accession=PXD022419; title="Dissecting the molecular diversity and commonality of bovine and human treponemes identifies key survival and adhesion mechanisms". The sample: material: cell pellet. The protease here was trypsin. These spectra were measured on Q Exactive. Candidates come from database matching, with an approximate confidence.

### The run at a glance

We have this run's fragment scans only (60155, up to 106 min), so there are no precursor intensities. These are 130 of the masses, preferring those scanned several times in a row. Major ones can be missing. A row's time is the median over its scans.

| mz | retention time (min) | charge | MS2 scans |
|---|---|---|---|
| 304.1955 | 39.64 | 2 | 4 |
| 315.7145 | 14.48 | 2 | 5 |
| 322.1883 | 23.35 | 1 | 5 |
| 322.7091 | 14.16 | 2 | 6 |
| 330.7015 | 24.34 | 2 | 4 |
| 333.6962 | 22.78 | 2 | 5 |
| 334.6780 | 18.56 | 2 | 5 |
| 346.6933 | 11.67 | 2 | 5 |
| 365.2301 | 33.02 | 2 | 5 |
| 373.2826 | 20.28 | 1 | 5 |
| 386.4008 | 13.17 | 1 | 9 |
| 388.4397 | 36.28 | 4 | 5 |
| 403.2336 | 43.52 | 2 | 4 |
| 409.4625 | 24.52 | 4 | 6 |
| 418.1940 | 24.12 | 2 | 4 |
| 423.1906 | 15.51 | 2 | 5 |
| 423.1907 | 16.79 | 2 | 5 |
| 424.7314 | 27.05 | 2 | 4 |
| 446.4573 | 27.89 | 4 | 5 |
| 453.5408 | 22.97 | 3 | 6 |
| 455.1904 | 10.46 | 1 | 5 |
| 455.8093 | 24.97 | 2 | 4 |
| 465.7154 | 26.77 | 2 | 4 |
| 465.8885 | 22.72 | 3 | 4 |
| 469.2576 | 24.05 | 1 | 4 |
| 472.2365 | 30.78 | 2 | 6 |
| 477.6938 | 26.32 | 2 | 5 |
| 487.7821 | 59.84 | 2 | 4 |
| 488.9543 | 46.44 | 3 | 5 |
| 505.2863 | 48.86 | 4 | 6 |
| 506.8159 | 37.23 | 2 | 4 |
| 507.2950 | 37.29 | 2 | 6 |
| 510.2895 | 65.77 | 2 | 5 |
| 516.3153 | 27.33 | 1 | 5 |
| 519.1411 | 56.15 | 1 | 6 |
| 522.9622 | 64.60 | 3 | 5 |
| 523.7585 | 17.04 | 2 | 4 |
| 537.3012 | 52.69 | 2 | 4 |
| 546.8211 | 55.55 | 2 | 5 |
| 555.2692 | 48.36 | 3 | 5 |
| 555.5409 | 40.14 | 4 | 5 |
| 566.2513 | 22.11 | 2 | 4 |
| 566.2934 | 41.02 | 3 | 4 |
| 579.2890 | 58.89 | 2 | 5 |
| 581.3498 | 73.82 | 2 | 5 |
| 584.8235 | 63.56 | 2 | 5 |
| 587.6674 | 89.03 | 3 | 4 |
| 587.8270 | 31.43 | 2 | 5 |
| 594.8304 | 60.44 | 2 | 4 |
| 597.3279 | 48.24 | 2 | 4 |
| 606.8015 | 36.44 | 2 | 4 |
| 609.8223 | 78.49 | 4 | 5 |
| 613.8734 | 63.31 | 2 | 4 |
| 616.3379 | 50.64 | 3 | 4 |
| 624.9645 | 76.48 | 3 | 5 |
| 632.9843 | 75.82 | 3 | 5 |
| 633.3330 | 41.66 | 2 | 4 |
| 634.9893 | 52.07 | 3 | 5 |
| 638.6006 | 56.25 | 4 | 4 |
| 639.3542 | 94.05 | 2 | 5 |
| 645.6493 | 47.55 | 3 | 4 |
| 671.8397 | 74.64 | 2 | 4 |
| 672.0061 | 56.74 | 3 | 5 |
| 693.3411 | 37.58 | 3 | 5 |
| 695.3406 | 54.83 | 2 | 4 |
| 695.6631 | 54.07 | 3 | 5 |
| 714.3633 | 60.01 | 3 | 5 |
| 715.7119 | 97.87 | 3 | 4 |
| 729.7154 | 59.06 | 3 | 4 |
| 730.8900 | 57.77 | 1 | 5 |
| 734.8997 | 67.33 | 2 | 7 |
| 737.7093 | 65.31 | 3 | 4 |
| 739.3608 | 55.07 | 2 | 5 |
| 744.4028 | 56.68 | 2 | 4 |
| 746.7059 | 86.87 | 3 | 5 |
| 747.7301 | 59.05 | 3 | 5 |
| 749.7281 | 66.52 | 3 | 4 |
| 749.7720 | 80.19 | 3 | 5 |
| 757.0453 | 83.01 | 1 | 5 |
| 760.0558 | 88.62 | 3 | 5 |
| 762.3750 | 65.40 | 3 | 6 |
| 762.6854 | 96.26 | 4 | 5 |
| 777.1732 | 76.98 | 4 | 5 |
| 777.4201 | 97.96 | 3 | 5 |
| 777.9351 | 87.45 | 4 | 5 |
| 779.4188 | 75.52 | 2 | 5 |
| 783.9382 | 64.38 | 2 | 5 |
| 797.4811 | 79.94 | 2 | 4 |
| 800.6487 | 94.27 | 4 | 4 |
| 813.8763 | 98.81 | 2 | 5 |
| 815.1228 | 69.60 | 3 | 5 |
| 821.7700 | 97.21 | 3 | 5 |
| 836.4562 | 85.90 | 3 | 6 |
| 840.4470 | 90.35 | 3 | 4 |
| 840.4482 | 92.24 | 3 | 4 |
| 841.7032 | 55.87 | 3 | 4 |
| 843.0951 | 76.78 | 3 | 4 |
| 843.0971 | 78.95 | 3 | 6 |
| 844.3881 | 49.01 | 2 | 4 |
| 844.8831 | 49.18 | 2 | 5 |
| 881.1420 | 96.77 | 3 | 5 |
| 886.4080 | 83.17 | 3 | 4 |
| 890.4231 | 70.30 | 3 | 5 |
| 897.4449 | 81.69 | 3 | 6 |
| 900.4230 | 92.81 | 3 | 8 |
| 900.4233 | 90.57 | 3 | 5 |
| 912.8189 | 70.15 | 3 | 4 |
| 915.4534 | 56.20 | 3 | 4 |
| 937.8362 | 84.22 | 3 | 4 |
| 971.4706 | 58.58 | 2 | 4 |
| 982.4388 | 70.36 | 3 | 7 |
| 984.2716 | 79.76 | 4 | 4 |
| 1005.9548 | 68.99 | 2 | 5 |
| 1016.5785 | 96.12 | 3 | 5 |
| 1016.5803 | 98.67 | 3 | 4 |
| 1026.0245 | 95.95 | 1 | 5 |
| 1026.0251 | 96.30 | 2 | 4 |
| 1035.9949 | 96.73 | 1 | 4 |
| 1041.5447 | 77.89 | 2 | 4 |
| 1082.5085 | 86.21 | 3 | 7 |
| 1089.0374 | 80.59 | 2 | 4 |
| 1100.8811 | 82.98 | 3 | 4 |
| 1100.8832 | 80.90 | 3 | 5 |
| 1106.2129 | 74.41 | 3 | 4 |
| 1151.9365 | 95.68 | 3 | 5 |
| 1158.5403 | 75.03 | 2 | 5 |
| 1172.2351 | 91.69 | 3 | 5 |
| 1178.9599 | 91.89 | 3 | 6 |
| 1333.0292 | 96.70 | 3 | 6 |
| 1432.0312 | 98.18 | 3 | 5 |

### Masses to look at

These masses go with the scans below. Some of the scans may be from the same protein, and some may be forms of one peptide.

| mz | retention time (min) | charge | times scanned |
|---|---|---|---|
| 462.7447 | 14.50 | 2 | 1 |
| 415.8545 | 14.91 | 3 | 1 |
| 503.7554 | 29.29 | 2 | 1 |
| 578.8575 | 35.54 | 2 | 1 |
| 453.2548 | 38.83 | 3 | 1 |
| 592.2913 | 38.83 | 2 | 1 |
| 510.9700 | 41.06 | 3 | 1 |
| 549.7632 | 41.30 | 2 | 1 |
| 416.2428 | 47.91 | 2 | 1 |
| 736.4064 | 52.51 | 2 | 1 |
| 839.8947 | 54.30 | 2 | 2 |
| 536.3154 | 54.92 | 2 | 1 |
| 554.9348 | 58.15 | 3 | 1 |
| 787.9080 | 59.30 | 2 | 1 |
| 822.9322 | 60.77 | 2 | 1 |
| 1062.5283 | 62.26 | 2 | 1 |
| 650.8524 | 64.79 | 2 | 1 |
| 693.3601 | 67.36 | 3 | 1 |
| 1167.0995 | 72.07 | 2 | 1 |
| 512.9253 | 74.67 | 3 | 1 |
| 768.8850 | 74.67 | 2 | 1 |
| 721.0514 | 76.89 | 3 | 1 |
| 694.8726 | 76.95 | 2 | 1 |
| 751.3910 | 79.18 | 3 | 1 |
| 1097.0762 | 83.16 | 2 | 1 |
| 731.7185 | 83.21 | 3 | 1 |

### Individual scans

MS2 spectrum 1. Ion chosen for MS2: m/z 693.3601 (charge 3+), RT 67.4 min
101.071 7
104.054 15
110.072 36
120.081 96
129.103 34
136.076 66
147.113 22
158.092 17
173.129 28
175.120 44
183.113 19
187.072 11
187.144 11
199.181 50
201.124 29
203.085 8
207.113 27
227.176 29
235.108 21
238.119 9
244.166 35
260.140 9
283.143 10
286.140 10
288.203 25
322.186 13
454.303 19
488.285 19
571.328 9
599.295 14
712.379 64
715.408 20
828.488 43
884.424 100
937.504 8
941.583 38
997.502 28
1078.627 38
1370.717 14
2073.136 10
Leading candidate: ISSFSGEYEHLLNLAEIR 99%
From: Ribosome maturation factor RimM (rimM, A0A0B7GVM9, Treponema phagedenis)
Marked peaks: 120.081 is imm(F) | 136.076 is imm(Y) | 175.120 is y1 | 828.488 is y7 | 941.583 is y8 | 1078.627 is y9 | 110.072 is imm(H) | 201.124 is b2 | 173.129 is a2 | 207.113 is internal SF-CO | 288.203 is y2 | 235.108 is internal SF | 715.408 is y6 | 454.303 is internal LLNL | 183.113 is b2-H2O | 488.285 is y4 | 158.092 is y1-NH3 | 1370.717 is y11 | 187.072 is internal GE
Probable second peptide in the scan: ILVNMPASQGAIGDIYNFR (3+, m/z 693.70): 227.176 is b2 | 322.186 is y2 | 571.328 is b5 | 599.295 is y4 | 712.379 is y5 | 884.424 is y7

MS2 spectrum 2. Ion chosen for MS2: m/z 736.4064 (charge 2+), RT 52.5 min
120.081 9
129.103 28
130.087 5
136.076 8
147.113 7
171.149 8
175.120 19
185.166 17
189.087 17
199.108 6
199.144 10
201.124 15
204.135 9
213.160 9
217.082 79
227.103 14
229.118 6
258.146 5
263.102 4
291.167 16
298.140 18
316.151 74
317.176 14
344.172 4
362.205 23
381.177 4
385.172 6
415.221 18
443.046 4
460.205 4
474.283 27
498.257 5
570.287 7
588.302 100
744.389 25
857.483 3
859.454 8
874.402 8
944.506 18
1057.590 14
Leading candidate: SEVVISLGVPEASGK 99%
From: Lipoprotein (FUT82_03700, A0AAE6IS54, Treponema phagedenis)
Marked peaks: 588.302 is y6 | 217.082 is b2 | 316.151 is b3 | 129.103 is y1-H2O | 744.389 is y8 | 362.205 is y4 | 415.221 is b4 | 298.140 is b3-H2O | 944.506 is y10 | 189.087 is a2 | 185.166 is internal VI-CO | 291.167 is y3 | 201.124 is internal IS | 227.103 is internal PE | 1057.590 is y11 | 199.144 is internal VV | 213.160 is internal VI | 204.135 is y2 | 171.149 is internal VV-CO | 570.287 is y6-H2O | 147.113 is y1 | 229.118 is internal EV | 199.108 is internal PE-CO | 385.172 is internal PEAS | 258.146 is internal SLG | 130.087 is y1-NH3 | 857.483 is y9

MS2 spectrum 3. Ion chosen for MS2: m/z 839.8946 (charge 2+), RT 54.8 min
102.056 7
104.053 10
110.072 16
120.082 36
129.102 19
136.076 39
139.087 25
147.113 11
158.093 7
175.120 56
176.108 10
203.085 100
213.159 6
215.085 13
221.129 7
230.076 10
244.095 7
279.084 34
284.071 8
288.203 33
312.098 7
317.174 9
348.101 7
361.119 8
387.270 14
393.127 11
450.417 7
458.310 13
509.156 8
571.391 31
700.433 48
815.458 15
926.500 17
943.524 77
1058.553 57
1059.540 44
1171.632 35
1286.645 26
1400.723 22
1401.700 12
Leading candidate: M[+15.9949]MNDLDQDELAVIR 55%; else MM[+15.9949]NDLDQDELAVIR 40%
From: Small ribosomal subunit protein uS13 (rpsM, A0A0B7H2R0, Treponema phagedenis)
Marked peaks under the best match: 943.524 is y8 | 1058.553 is y9 | 175.120 is y1 | 700.433 is y6 | 1171.632 is y10 | 279.084 is b2 | 288.203 is y2 | 571.391 is y5 | 1286.645 is y11 | 1400.723 is y12 | 926.500 is y8-NH3 | 815.458 is y7 | 387.270 is y3 | 458.310 is y4 | 215.085 is b2-CH4SO | 393.127 is b3 | 104.053 is imm(M) | 230.076 is internal ND | 361.119 is internal MND | 102.056 is imm(E) | 244.095 is internal DQ | 158.093 is y1-NH3 | 213.159 is internal VI

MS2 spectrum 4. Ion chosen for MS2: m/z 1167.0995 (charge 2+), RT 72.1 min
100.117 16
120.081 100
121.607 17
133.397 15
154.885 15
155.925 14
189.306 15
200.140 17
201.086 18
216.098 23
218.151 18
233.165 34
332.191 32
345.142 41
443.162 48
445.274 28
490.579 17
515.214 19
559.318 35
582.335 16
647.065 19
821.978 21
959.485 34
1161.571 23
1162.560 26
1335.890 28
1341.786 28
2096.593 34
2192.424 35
Leading candidate: FISGAELNNLIAMGDVENINAK 90%
From: Major capsid protein E (FUT82_00560, A0A0B7GZV8, Treponema phagedenis)
Marked peaks: 120.081 is imm(F) | 345.142 is internal SGAE | 559.318 is y5 | 959.485 is y9 | 233.165 is a2 | 332.191 is y3 | 445.274 is y4 | 1161.571 is y11 | 216.098 is internal SGA | 218.151 is y2 | 200.140 is y2-H2O

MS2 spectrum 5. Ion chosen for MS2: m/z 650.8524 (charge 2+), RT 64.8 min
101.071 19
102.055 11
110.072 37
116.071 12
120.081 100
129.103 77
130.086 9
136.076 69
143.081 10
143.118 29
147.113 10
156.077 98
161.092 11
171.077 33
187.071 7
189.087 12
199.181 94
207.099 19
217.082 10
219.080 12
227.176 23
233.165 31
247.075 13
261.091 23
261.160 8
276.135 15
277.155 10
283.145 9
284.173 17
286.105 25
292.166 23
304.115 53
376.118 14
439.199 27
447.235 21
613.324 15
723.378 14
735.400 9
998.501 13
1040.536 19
Leading candidate: IFGTFGVEGFVK 90%
From: Ribosome maturation factor RimM (rimM, A0A0B7GVM9, Treponema phagedenis)
Marked peaks: 120.081 is imm(F) | 129.103 is y1-H2O | 233.165 is a2 | 1040.536 is y10 | 102.055 is imm(E) | 147.113 is y1 | 130.086 is y1-NH3 | 735.400 is y7 | 261.160 is b2

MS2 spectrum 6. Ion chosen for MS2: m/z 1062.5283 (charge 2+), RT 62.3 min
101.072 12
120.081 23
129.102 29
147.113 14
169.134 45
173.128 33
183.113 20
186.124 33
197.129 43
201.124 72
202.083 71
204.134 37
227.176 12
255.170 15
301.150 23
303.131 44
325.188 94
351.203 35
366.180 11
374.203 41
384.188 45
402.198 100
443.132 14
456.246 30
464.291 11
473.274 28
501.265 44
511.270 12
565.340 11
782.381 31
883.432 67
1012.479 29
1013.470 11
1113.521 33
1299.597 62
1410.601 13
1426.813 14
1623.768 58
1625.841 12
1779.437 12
Leading candidate: VTSNVPVQWTETGC[+57.0215]TLFGK 99%
From: Major capsid protein E (FUT82_00560, A0A0B7GZV8, Treponema phagedenis)
Marked peaks: 402.198 is b4 | 325.188 is internal PVQ | 201.124 is b2 | 202.083 is internal SN | 883.432 is y8 | 1299.597 is y11 | 1623.768 is y14 | 169.134 is internal VP-CO | 384.188 is b4-H2O | 501.265 is b5 | 303.131 is internal TSN | 197.129 is internal VP | 374.203 is a4 | 204.134 is y2 | 351.203 is y3 | 186.124 is y2-H2O | 173.128 is a2 | 1113.521 is y10 | 782.381 is y7 | 129.102 is y1-H2O | 1012.479 is y9 | 473.274 is a5 | 301.150 is internal SNV | 120.081 is imm(F) | 183.113 is b2-H2O | 147.113 is y1 | 511.270 is internal PVQW | 101.072 is imm(Q) | 565.340 is y5 | 464.291 is y4

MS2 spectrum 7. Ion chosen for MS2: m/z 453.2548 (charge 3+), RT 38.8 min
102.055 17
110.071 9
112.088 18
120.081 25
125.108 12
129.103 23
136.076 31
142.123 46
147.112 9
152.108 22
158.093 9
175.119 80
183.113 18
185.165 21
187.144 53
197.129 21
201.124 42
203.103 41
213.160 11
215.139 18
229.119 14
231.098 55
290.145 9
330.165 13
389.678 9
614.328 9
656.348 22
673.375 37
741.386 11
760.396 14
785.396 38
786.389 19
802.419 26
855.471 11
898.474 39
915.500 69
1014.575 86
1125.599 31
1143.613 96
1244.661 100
Leading candidate: LTEVIENLRDR 99%
From: Major capsid protein E (FUT82_00560, A0A0B7GZV8, Treponema phagedenis)
Marked peaks: 1244.661 is y10 | 1143.613 is y9 | 1014.575 is y8 | 175.119 is y1 | 915.500 is y7 | 231.098 is internal TE | 187.144 is a2 | 201.124 is internal EV-CO | 203.103 is internal TE-CO | 898.474 is y7-NH3 | 785.396 is y6-NH3 | 673.375 is y5 | 1125.599 is y9-H2O | 802.419 is y6 | 656.348 is y5-NH3 | 197.129 is b2-H2O | 185.165 is internal VI-CO | 215.139 is b2 | 112.088 is imm(R-NH3) | 102.055 is imm(E) | 229.119 is internal EV | 330.165 is internal TEV | 213.160 is internal VI | 158.093 is y1-NH3 | 290.145 is y2

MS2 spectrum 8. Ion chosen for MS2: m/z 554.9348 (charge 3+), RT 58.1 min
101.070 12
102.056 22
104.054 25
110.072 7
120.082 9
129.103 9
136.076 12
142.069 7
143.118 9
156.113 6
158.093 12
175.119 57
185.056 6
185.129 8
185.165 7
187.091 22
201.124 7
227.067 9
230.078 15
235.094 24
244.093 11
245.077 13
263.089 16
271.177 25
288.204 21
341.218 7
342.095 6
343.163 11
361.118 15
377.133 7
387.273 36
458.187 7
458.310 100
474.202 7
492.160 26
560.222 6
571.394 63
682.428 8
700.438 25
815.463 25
Leading candidate: MMNDLDQDELAVIR 99%
From: Small ribosomal subunit protein uS13 (rpsM, A0A0B7H2R0, Treponema phagedenis)
Marked peaks: 458.310 is y4 | 571.394 is y5 | 175.119 is y1 | 387.273 is y3 | 492.160 is b4 | 700.438 is y6 | 104.054 is imm(M) | 815.463 is y7 | 271.177 is y2-NH3 | 235.094 is a2 | 102.056 is imm(E) | 288.204 is y2 | 263.089 is b2 | 230.078 is internal ND | 361.118 is internal MND | 245.077 is b2-H2O | 101.070 is imm(Q) | 158.093 is y1-NH3 | 343.163 is internal NDL | 244.093 is internal DQ | 682.428 is y6-H2O | 185.129 is internal LA | 458.187 is internal NDLD | 377.133 is b3 | 474.202 is internal MNDL

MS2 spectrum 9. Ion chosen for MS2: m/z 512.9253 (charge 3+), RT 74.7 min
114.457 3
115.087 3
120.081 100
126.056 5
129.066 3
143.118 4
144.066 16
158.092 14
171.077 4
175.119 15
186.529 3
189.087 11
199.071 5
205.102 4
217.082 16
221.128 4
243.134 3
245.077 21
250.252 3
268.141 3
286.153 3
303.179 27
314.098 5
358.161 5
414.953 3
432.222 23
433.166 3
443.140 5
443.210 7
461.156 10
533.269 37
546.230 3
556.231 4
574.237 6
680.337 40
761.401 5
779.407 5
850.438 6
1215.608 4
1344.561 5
Leading candidate: DTDELIAVFTEGAR 99%
From: ATP-grasp domain protein (TPHV1_70076, A0A0B7GXG9, Treponema phagedenis)
Marked peaks: 120.081 is imm(F) | 680.337 is y6 | 533.269 is y5 | 303.179 is y3 | 432.222 is y4 | 245.077 is internal DE | 217.082 is b2 | 175.119 is y1 | 158.092 is y1-NH3 | 189.087 is a2 | 461.156 is b4 | 574.237 is b5 | 850.438 is y8 | 779.407 is y7 | 199.071 is b2-H2O | 443.140 is b4-H2O | 358.161 is internal DEL | 314.098 is b3-H2O | 761.401 is y7-H2O | 556.231 is b5-H2O | 286.153 is y3-NH3 | 129.066 is internal GA | 243.134 is internal EL

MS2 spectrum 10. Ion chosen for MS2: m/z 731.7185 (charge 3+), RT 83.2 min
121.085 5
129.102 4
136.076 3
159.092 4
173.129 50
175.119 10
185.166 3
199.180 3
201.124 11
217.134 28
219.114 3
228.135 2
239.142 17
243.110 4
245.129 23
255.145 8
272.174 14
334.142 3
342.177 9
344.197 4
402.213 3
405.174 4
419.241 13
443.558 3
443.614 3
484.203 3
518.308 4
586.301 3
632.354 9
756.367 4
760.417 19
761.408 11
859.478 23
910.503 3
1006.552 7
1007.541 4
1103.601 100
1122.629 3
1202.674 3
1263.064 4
Leading candidate: SISGLEDAFAVPFVQNVFPR 99%
From: ATP-grasp domain protein (TPHV1_70076, A0A0B7GXG9, Treponema phagedenis)
Marked peaks: 1103.601 is y9 | 173.129 is a2 | 217.134 is internal PF-CO | 859.478 is y7 | 245.129 is internal PF | 760.417 is y6 | 272.174 is y2 | 419.241 is y3 | 201.124 is b2 | 175.119 is y1 | 632.354 is y5 | 342.177 is internal VQN | 255.145 is y2-NH3 | 1006.552 is y8 | 518.308 is y4 | 243.110 is internal QN | 344.197 is internal VPF | 1202.674 is y10 | 219.114 is internal AF | 586.301 is internal PFVQN | 402.213 is y3-NH3 | 334.142 is internal DAF | 228.135 is internal VQ

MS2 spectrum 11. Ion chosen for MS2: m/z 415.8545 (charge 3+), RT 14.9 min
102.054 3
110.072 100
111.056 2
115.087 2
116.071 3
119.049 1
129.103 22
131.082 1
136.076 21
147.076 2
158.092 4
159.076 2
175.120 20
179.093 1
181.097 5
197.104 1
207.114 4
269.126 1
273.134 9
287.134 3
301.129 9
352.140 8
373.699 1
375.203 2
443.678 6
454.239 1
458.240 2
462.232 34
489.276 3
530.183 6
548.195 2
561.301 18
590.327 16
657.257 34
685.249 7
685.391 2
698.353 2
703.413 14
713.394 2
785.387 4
Leading candidate: HYC[+57.0215]SHVSAER 99%
From: ATP-grasp domain protein (TPHV1_70076, A0A0B7GXG9, Treponema phagedenis)
Marked peaks: 110.072 is imm(H) | 462.232 is y4 | 657.257 is a5 | 136.076 is imm(Y) | 175.120 is y1 | 561.301 is y5 | 273.134 is a2 | 301.129 is b2 | 685.249 is b5 | 530.183 is b4-H2O | 158.092 is y1-NH3 | 785.387 is y7 | 102.054 is imm(E) | 287.134 is y2-NH3 | 548.195 is b4 | 375.203 is y3 | 159.076 is internal SA | 698.353 is y6 | 131.082 is internal SA-CO

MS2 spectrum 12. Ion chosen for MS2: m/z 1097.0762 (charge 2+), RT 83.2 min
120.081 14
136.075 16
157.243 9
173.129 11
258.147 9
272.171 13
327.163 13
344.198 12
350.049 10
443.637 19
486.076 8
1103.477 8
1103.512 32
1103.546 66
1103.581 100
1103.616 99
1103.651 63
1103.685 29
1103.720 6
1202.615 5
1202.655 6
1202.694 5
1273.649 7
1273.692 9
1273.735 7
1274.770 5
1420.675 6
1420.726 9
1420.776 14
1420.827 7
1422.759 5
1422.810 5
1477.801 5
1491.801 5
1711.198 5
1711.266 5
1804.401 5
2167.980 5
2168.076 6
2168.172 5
Same neutral mass as scan 10, at another charge and at about the same time. Shared peaks include that scan's y2, y9 and y10.
Leading candidate: SISGLEDAFAVPFVQNVFPR 90%
From: ATP-grasp domain protein (TPHV1_70076, A0A0B7GXG9, Treponema phagedenis)
Marked peaks: 1103.616 is y9 | 1420.776 is y12 | 120.081 is imm(F) | 272.171 is y2 | 327.163 is b4-H2O | 344.198 is internal VPF | 173.129 is a2 | 1273.692 is y11 | 1202.655 is y10 | 1491.801 is y13

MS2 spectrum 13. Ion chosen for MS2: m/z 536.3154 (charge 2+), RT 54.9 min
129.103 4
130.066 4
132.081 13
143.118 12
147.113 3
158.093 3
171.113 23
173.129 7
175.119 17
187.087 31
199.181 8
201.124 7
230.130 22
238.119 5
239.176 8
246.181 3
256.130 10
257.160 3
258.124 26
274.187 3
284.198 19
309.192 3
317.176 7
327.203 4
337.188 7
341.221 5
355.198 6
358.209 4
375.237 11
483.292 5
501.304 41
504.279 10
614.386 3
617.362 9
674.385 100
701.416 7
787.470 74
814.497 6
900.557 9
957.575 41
Leading candidate: AWISIPGTVK 99%
From: ATP-grasp domain protein (TPHV1_70076, A0A0B7GXG9, Treponema phagedenis)
Marked peaks: 501.304 is y5 | 258.124 is b2 | 230.130 is a2 | 701.416 is y7 | 814.497 is y8 | 483.292 is y5-H2O | 129.103 is y1-H2O | 614.386 is y6 | 246.181 is y2 | 147.113 is y1
Probable second peptide in the scan: IGIIGLETVR (2+, m/z 535.83): 171.113 is b2 | 175.119 is y1 | 274.187 is y2 | 284.198 is b3 | 375.237 is y3 | 504.279 is y4 | 617.362 is y5 | 674.385 is y6 | 787.470 is y7 | 900.557 is y8 | 957.575 is y9

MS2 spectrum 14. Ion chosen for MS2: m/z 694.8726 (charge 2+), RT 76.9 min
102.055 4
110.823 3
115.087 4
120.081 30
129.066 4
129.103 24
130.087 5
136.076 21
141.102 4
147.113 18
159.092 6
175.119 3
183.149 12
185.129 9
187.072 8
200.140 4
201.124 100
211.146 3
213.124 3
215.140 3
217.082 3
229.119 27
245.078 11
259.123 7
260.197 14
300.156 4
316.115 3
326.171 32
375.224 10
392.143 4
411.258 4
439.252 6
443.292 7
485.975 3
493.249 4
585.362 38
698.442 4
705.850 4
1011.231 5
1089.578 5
Leading candidate: DLADEFLPIDLK 99%
From: ATP-grasp domain protein (TPHV1_70076, A0A0B7GXG9, Treponema phagedenis)
Marked peaks: 201.124 is a2 | 585.362 is y5 | 326.171 is internal PID | 120.081 is imm(F) | 229.119 is b2 | 129.103 is y1-H2O | 147.113 is y1 | 260.197 is y2 | 183.149 is internal LP-CO | 245.078 is internal DE | 375.224 is y3 | 185.129 is internal LA | 187.072 is internal AD | 1089.578 is y9 | 130.087 is y1-NH3 | 300.156 is b3 | 102.055 is imm(E) | 698.442 is y6 | 392.143 is internal DEF | 217.082 is internal DE-CO | 316.115 is internal ADE | 211.146 is internal LP

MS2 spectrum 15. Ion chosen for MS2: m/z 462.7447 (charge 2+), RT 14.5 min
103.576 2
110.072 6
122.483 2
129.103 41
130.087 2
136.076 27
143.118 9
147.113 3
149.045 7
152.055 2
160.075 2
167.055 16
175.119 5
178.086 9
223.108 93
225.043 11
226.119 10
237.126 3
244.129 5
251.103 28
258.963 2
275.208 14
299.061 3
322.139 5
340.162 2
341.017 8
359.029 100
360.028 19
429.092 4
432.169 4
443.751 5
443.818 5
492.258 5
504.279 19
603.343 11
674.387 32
Leading candidate: SYAVGGDKK 99%
From: Major capsid protein E (FUT82_00560, A0A0B7GZV8, Treponema phagedenis)
Marked peaks: 223.108 is a2 | 129.103 is y1-H2O | 674.387 is y7 | 251.103 is b2 | 136.076 is imm(Y) | 504.279 is y5 | 275.208 is y2 | 603.343 is y6 | 244.129 is y5-NH3^2 | 322.139 is b3 | 147.113 is y1 | 130.087 is y1-NH3

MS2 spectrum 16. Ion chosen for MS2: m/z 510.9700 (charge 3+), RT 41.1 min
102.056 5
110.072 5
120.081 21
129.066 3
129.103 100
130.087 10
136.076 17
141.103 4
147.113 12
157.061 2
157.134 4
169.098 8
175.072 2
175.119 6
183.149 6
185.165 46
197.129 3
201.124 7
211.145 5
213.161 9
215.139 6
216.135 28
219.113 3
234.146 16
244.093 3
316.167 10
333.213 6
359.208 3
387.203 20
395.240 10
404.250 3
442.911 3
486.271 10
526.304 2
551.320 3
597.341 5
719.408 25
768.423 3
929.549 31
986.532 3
Leading candidate: VLSSSKPLPAFAVSK 99%
From: Major capsid protein E (FUT82_00560, A0A0B7GZV8, Treponema phagedenis)
Marked peaks: 129.103 is y1-H2O | 185.165 is a2 | 929.549 is y9 | 216.135 is y2-H2O | 719.408 is y7 | 120.081 is imm(F) | 387.203 is internal PAFA | 234.146 is y2 | 147.113 is y1 | 130.087 is y1-NH3 | 316.167 is internal PAF | 486.271 is internal PAFAV | 213.161 is b2 | 169.098 is internal PA | 201.124 is internal LS | 333.213 is y3 | 183.149 is internal PL-CO | 597.341 is internal PLPAFA | 211.145 is internal PL | 141.103 is internal PA-CO | 551.320 is y5 | 404.250 is y4 | 219.113 is internal AF | 157.061 is internal SS-H2O | 175.072 is internal SS | 526.304 is internal PLPAF

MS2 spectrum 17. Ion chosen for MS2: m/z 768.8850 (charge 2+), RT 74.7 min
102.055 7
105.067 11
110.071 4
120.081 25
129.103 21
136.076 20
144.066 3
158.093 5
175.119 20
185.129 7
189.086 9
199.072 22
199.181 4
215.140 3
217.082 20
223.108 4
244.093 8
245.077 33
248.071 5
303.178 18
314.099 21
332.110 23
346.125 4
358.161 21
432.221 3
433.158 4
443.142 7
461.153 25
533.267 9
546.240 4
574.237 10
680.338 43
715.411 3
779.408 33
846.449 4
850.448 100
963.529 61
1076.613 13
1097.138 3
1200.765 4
Same neutral mass as scan 9, in a different charge state and at about the same time. Recurring here: that scan's b5, y1, y3, y4, y5, y6, y7 and y8.
Leading candidate: DTDELIAVFTEGAR 99%
From: ATP-grasp domain protein (TPHV1_70076, A0A0B7GXG9, Treponema phagedenis)
Marked peaks: 850.448 is y8 | 963.529 is y9 | 680.338 is y6 | 245.077 is internal DE | 779.408 is y7 | 461.153 is b4 | 120.081 is imm(F) | 332.110 is b3 | 199.072 is b2-H2O | 358.161 is internal DEL | 314.099 is b3-H2O | 175.119 is y1 | 217.082 is b2 | 303.178 is y3 | 1076.613 is y10 | 574.237 is b5 | 189.086 is a2 | 533.267 is y5 | 185.129 is internal IA | 443.142 is b4-H2O | 102.055 is imm(E) | 158.093 is y1-NH3 | 546.240 is a5 | 433.158 is a4 | 346.125 is internal TDE | 432.221 is y4

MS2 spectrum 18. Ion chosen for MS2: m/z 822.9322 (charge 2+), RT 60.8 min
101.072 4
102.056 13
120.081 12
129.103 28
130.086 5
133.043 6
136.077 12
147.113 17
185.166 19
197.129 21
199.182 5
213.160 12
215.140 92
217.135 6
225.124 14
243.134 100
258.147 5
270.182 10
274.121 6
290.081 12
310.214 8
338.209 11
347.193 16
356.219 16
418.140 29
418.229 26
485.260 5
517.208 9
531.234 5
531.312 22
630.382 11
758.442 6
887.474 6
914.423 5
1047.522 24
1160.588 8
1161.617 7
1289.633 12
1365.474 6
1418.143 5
Leading candidate: ELIEIC[+57.0215]EQVLAAEK 99%
From: ATP-grasp domain protein (TPHV1_70076, A0A0B7GXG9, Treponema phagedenis)
Marked peaks: 243.134 is b2 | 215.140 is a2 | 418.140 is internal C[+57.0215]EQ | 129.103 is y1-H2O | 418.229 is y4 | 1047.522 is y9 | 531.312 is y5 | 185.166 is internal VL-CO | 147.113 is y1 | 347.193 is y3 | 356.219 is b3 | 225.124 is b2-H2O | 102.056 is a1 | 213.160 is internal VL | 290.081 is internal C[+57.0215]E | 1289.633 is y11 | 338.209 is b3-H2O | 630.382 is y6 | 517.208 is internal C[+57.0215]EQV | 1160.588 is y10 | 887.474 is y8 | 758.442 is y7 | 274.121 is internal IC[+57.0215] | 133.043 is imm(C(cam)) | 485.260 is b4 | 130.086 is y1-NH3 | 258.147 is y2-H2O | 101.072 is imm(Q)

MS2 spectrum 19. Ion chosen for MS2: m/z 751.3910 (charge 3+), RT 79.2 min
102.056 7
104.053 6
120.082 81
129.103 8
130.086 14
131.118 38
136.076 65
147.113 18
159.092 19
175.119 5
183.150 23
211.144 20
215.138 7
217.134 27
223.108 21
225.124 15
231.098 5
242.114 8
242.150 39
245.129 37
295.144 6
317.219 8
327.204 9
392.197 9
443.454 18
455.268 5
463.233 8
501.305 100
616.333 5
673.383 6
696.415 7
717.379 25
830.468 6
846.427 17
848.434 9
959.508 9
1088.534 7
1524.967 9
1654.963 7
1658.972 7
Leading candidate: LQPLPFFASYEEITDPSGIK 99%
From: Major capsid protein E (FUT82_00560, A0A0B7GZV8, Treponema phagedenis)
Marked peaks: 501.305 is y5 | 120.082 is imm(F) | 136.076 is imm(Y) | 242.150 is b2 | 245.129 is internal PF | 217.134 is internal PF-CO | 717.379 is y7 | 183.150 is internal PL-CO | 211.144 is internal PL | 147.113 is y1 | 225.124 is b2-NH3 | 130.086 is y1-NH3 | 959.508 is y9 | 392.197 is internal PFF | 317.219 is y3 | 129.103 is y1-H2O | 463.233 is internal PFFA | 242.114 is internal PSG | 102.056 is imm(E) | 696.415 is b6 | 215.138 is internal IT | 295.144 is internal FF | 830.468 is y8 | 616.333 is y6 | 455.268 is internal PLPF

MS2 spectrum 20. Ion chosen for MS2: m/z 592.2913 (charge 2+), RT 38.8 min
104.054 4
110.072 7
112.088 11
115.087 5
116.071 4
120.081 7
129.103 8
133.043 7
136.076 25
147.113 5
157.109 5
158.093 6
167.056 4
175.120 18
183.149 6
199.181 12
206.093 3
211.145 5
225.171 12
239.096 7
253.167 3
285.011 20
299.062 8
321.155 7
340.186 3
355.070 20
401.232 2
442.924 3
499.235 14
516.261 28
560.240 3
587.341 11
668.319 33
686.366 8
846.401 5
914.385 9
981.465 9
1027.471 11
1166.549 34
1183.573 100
Leading candidate: RLMDIGC[+57.0215]YR 99%
From: Small ribosomal subunit protein uS13 (rpsM, A0A0B7H2R0, Treponema phagedenis)
Marked peaks: 1183.573 is precursor | 668.319 is y5 | 516.261 is b4 | 136.076 is imm(Y) | 175.120 is y1 | 499.235 is b4-NH3 | 112.088 is imm(R-NH3) | 1027.471 is y8 | 914.385 is y7 | 686.366 is b6 | 133.043 is imm(C(cam)) | 321.155 is y2-NH3 | 158.093 is y1-NH3 | 157.109 is y1-H2O | 846.401 is b7 | 104.054 is imm(M) | 253.167 is b2-NH3 | 401.232 is b3

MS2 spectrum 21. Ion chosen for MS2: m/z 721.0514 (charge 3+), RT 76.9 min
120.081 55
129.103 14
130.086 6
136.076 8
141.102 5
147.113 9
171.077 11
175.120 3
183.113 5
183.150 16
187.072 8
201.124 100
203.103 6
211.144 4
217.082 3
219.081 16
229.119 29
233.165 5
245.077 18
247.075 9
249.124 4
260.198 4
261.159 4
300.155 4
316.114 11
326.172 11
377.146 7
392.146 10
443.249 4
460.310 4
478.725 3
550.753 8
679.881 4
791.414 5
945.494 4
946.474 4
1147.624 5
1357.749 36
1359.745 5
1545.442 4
Relative to scan 14, this peptide measures about 772.40 Da heavier. Shared peaks include that scan's b2, b3, y1 and y2. Shifted by that mass: that scan's y3 to 1147.624 (y10 here), y5 to 1357.749 (y12 here).
Leading candidate: DLADEFLPIDLKDTDSLIK 90%
From: ATP-grasp domain protein (TPHV1_70076, A0A0B7GXG9, Treponema phagedenis)
Marked peaks: 201.124 is a2 | 120.081 is imm(F) | 1357.749 is y12 | 229.119 is b2 | 245.077 is internal DE | 183.150 is internal LP-CO | 129.103 is y1-H2O | 326.172 is internal PID | 316.114 is internal ADE | 392.146 is internal DEF | 147.113 is y1 | 187.072 is internal AD | 130.086 is y1-NH3 | 791.414 is y7 | 233.165 is internal FL-CO | 1147.624 is y10 | 260.198 is y2 | 261.159 is internal FL | 460.310 is y4 | 300.155 is b3 | 211.144 is internal LP | 217.082 is internal DT

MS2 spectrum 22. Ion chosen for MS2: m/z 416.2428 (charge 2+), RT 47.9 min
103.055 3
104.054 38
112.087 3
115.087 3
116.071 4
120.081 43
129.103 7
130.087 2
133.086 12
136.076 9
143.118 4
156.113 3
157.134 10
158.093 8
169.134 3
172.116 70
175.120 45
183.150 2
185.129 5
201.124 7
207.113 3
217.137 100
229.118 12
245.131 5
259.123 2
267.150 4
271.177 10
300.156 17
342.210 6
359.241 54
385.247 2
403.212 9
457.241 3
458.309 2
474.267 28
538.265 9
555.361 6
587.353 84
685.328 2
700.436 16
Leading candidate: MILDAIR 99%
From: Lipoprotein (FUT82_03700, A0AAE6IS54, Treponema phagedenis)
Marked peaks: 217.137 is a2 | 587.353 is y5 | 359.241 is y3 | 175.120 is y1 | 104.054 is imm(M) | 474.267 is y4 | 300.156 is internal LDA | 700.436 is y6 | 229.118 is internal LD | 271.177 is y2-NH3 | 157.134 is internal AI-CO | 158.093 is y1-NH3 | 201.124 is internal LD-CO | 245.131 is b2 | 185.129 is internal AI | 457.241 is y4-NH3 | 112.087 is imm(R-NH3)

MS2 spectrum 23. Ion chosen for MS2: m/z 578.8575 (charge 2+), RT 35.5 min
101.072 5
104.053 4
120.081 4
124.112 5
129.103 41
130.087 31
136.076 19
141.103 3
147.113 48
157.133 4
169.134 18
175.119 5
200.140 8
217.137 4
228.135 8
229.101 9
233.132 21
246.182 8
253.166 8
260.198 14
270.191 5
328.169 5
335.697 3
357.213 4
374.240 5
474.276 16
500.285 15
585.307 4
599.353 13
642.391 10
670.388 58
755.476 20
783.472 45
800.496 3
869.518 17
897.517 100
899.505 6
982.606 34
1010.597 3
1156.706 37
Leading candidate: LRTEVALNIK 99%
From: Small ribosomal subunit protein uS13 (rpsM, A0A0B7H2R0, Treponema phagedenis)
Marked peaks: 897.517 is b8 | 670.388 is b6 | 147.113 is y1 | 783.472 is b7 | 129.103 is y1-H2O | 1156.706 is precursor | 982.606 is a9 | 130.087 is y1-NH3 | 755.476 is a7 | 869.518 is y8-H2O | 500.285 is b4 | 260.198 is y2 | 599.353 is b5 | 642.391 is a6 | 228.135 is internal LN | 253.166 is b2-NH3 | 200.140 is internal LN-CO | 374.240 is y3 | 270.191 is b2 | 357.213 is y3-NH3 | 335.697 is b6^2 | 1010.597 is b9

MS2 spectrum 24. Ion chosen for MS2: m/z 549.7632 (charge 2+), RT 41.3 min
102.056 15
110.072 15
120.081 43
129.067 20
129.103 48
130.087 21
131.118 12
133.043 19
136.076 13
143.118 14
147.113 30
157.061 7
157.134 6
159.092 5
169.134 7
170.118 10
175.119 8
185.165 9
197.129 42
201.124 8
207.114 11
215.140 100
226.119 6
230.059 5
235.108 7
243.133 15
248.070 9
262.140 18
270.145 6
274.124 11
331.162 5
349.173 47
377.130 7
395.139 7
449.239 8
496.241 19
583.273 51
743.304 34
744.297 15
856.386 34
Leading candidate: EILC[+57.0215]SFSDK 99%
From: ATP-grasp domain protein (TPHV1_70076, A0A0B7GXG9, Treponema phagedenis)
Marked peaks: 215.140 is a2 | 583.273 is y5 | 129.103 is y1-H2O | 349.173 is y3 | 120.081 is imm(F) | 856.386 is y7 | 743.304 is y6 | 147.113 is y1 | 130.087 is y1-NH3 | 133.043 is imm(C(cam)) | 496.241 is y4 | 262.140 is y2 | 243.133 is b2 | 102.056 is a1 | 207.114 is internal SF-CO | 274.124 is internal LC[+57.0215] | 248.070 is internal C[+57.0215]S | 235.108 is internal SF | 377.130 is internal C[+57.0215]SF-H2O | 395.139 is internal C[+57.0215]SF | 230.059 is internal C[+57.0215]S-H2O | 331.162 is y3-H2O

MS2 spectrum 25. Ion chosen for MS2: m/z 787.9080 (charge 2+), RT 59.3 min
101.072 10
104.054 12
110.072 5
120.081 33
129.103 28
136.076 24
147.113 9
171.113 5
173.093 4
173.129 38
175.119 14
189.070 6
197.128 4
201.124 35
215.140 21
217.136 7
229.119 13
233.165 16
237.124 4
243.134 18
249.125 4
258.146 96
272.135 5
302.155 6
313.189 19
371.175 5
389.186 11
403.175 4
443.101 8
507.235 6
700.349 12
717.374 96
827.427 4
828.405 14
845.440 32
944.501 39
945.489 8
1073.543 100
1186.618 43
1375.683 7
Leading candidate: SLGMIEVQPLSMNR 99%
From: Major capsid protein E (FUT82_00560, A0A0B7GZV8, Treponema phagedenis)
Marked peaks: 1073.543 is y9 | 717.374 is y6 | 258.146 is b3 | 1186.618 is y10 | 944.501 is y8 | 173.129 is a2 | 201.124 is b2 | 845.440 is y7 | 215.140 is internal IE-CO | 243.134 is internal IE | 175.119 is y1 | 828.405 is y7-NH3 | 229.119 is internal EV | 700.349 is y6-NH3 | 104.054 is imm(M) | 389.186 is b4 | 101.072 is imm(Q) | 507.235 is y4 | 302.155 is internal LGM | 189.070 is internal GM | 171.113 is internal LG | 272.135 is y2-NH3 | 371.175 is b4-H2O | 403.175 is y3-NH3 | 827.427 is y7-H2O

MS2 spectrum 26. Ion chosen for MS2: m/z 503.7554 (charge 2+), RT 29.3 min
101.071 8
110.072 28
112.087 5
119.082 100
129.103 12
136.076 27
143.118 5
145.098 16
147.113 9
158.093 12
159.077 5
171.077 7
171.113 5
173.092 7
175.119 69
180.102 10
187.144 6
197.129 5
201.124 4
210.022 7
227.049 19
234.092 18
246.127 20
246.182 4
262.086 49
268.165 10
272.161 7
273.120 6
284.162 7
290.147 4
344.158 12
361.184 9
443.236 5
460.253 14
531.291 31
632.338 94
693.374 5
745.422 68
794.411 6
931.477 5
Leading candidate: TC[+57.0215]ITAVADR 99%
From: ATP-grasp domain protein (TPHV1_70076, A0A0B7GXG9, Treponema phagedenis)
Marked peaks: 632.338 is y6 | 175.119 is y1 | 745.422 is y7 | 262.086 is b2 | 531.291 is y5 | 234.092 is a2 | 145.098 is internal TA-CO | 460.253 is y4 | 158.093 is y1-NH3 | 344.158 is y3-NH3 | 361.184 is y3 | 173.092 is internal TA | 272.161 is internal TAV | 273.120 is y2-NH3 | 143.118 is internal AV-CO | 171.113 is internal AV | 112.087 is imm(R-NH3) | 290.147 is y2

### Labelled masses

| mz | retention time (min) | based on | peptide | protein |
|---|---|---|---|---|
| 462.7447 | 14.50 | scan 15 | SYAVGGDKK | Major capsid protein E (A0A0B7GZV8) |
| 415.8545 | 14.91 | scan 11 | HYC[+57.0215]SHVSAER | ATP-grasp domain protein (A0A0B7GXG9) |
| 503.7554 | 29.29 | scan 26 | TC[+57.0215]ITAVADR | ATP-grasp domain protein (A0A0B7GXG9) |
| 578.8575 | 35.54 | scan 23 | LRTEVALNIK | rpsM |
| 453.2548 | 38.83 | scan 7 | LTEVIENLRDR | Major capsid protein E (A0A0B7GZV8) |
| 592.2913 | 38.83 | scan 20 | RLMDIGC[+57.0215]YR | rpsM |
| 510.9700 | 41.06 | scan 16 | VLSSSKPLPAFAVSK | Major capsid protein E (A0A0B7GZV8) |
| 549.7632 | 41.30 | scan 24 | EILC[+57.0215]SFSDK | ATP-grasp domain protein (A0A0B7GXG9) |
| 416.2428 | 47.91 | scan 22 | MILDAIR | Lipoprotein (A0AAE6IS54) |
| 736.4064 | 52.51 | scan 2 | SEVVISLGVPEASGK | Lipoprotein (A0AAE6IS54) |
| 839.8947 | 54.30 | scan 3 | M[+15.9949]MNDLDQDELAVIR (site uncertain) | rpsM |
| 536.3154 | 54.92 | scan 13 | AWISIPGTVK | ATP-grasp domain protein (A0A0B7GXG9) |
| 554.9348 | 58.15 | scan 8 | MMNDLDQDELAVIR | rpsM |
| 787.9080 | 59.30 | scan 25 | SLGMIEVQPLSMNR | Major capsid protein E (A0A0B7GZV8) |
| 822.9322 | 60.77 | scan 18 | ELIEIC[+57.0215]EQVLAAEK | ATP-grasp domain protein (A0A0B7GXG9) |
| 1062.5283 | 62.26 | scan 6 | VTSNVPVQWTETGC[+57.0215]TLFGK | Major capsid protein E (A0A0B7GZV8) |
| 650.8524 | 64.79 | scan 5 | IFGTFGVEGFVK | rimM |
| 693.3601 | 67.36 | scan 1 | ISSFSGEYEHLLNLAEIR | rimM |
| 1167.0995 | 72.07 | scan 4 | FISGAELNNLIAMGDVENINAK | Major capsid protein E (A0A0B7GZV8) |
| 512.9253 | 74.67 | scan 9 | DTDELIAVFTEGAR | ATP-grasp domain protein (A0A0B7GXG9) |
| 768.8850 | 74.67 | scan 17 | DTDELIAVFTEGAR | ATP-grasp domain protein (A0A0B7GXG9) |
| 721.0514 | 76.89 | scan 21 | DLADEFLPIDLKDTDSLIK | ATP-grasp domain protein (A0A0B7GXG9) |
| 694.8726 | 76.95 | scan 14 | DLADEFLPIDLK | ATP-grasp domain protein (A0A0B7GXG9) |
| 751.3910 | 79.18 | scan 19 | LQPLPFFASYEEITDPSGIK | Major capsid protein E (A0A0B7GZV8) |
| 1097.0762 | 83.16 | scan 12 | SISGLEDAFAVPFVQNVFPR | ATP-grasp domain protein (A0A0B7GXG9) |
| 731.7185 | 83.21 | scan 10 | SISGLEDAFAVPFVQNVFPR | ATP-grasp domain protein (A0A0B7GXG9) |

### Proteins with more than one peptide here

- Scans 1 and 5: 2 peptides of Ribosome maturation factor RimM (rimM, A0A0B7GVM9, Treponema phagedenis). These scans cover residues 9-38 of its 174 residues.
- Scans 2 and 22: 2 peptides of Lipoprotein (FUT82_03700, A0AAE6IS54, Treponema phagedenis). These scans cover residues 93-99 and 103-117 of its 267 residues.
- Scans 3, 8, 20 and 23: 3 peptides of Small ribosomal subunit protein uS13 (rpsM, A0A0B7H2R0, Treponema phagedenis). These scans cover residues 43-56 and 69-87 of its 121 residues.
- Scans 4, 6, 7, 15, 16, 19 and 25: 7 peptides of Major capsid protein E (FUT82_00560, A0A0B7GZV8, Treponema phagedenis). These scans cover residues 72-127, 221-239 and 289-323 of its 331 residues.
- Scans 9, 10, 11, 12, 13, 14, 17, 18, 21, 24 and 26: 9 peptides of ATP-grasp domain protein (TPHV1_70076, A0A0B7GXG9, Treponema phagedenis). These scans cover residues 43-61, 210-218, 241-254, 330-369, 487-500 and 504-512 of its 543 residues.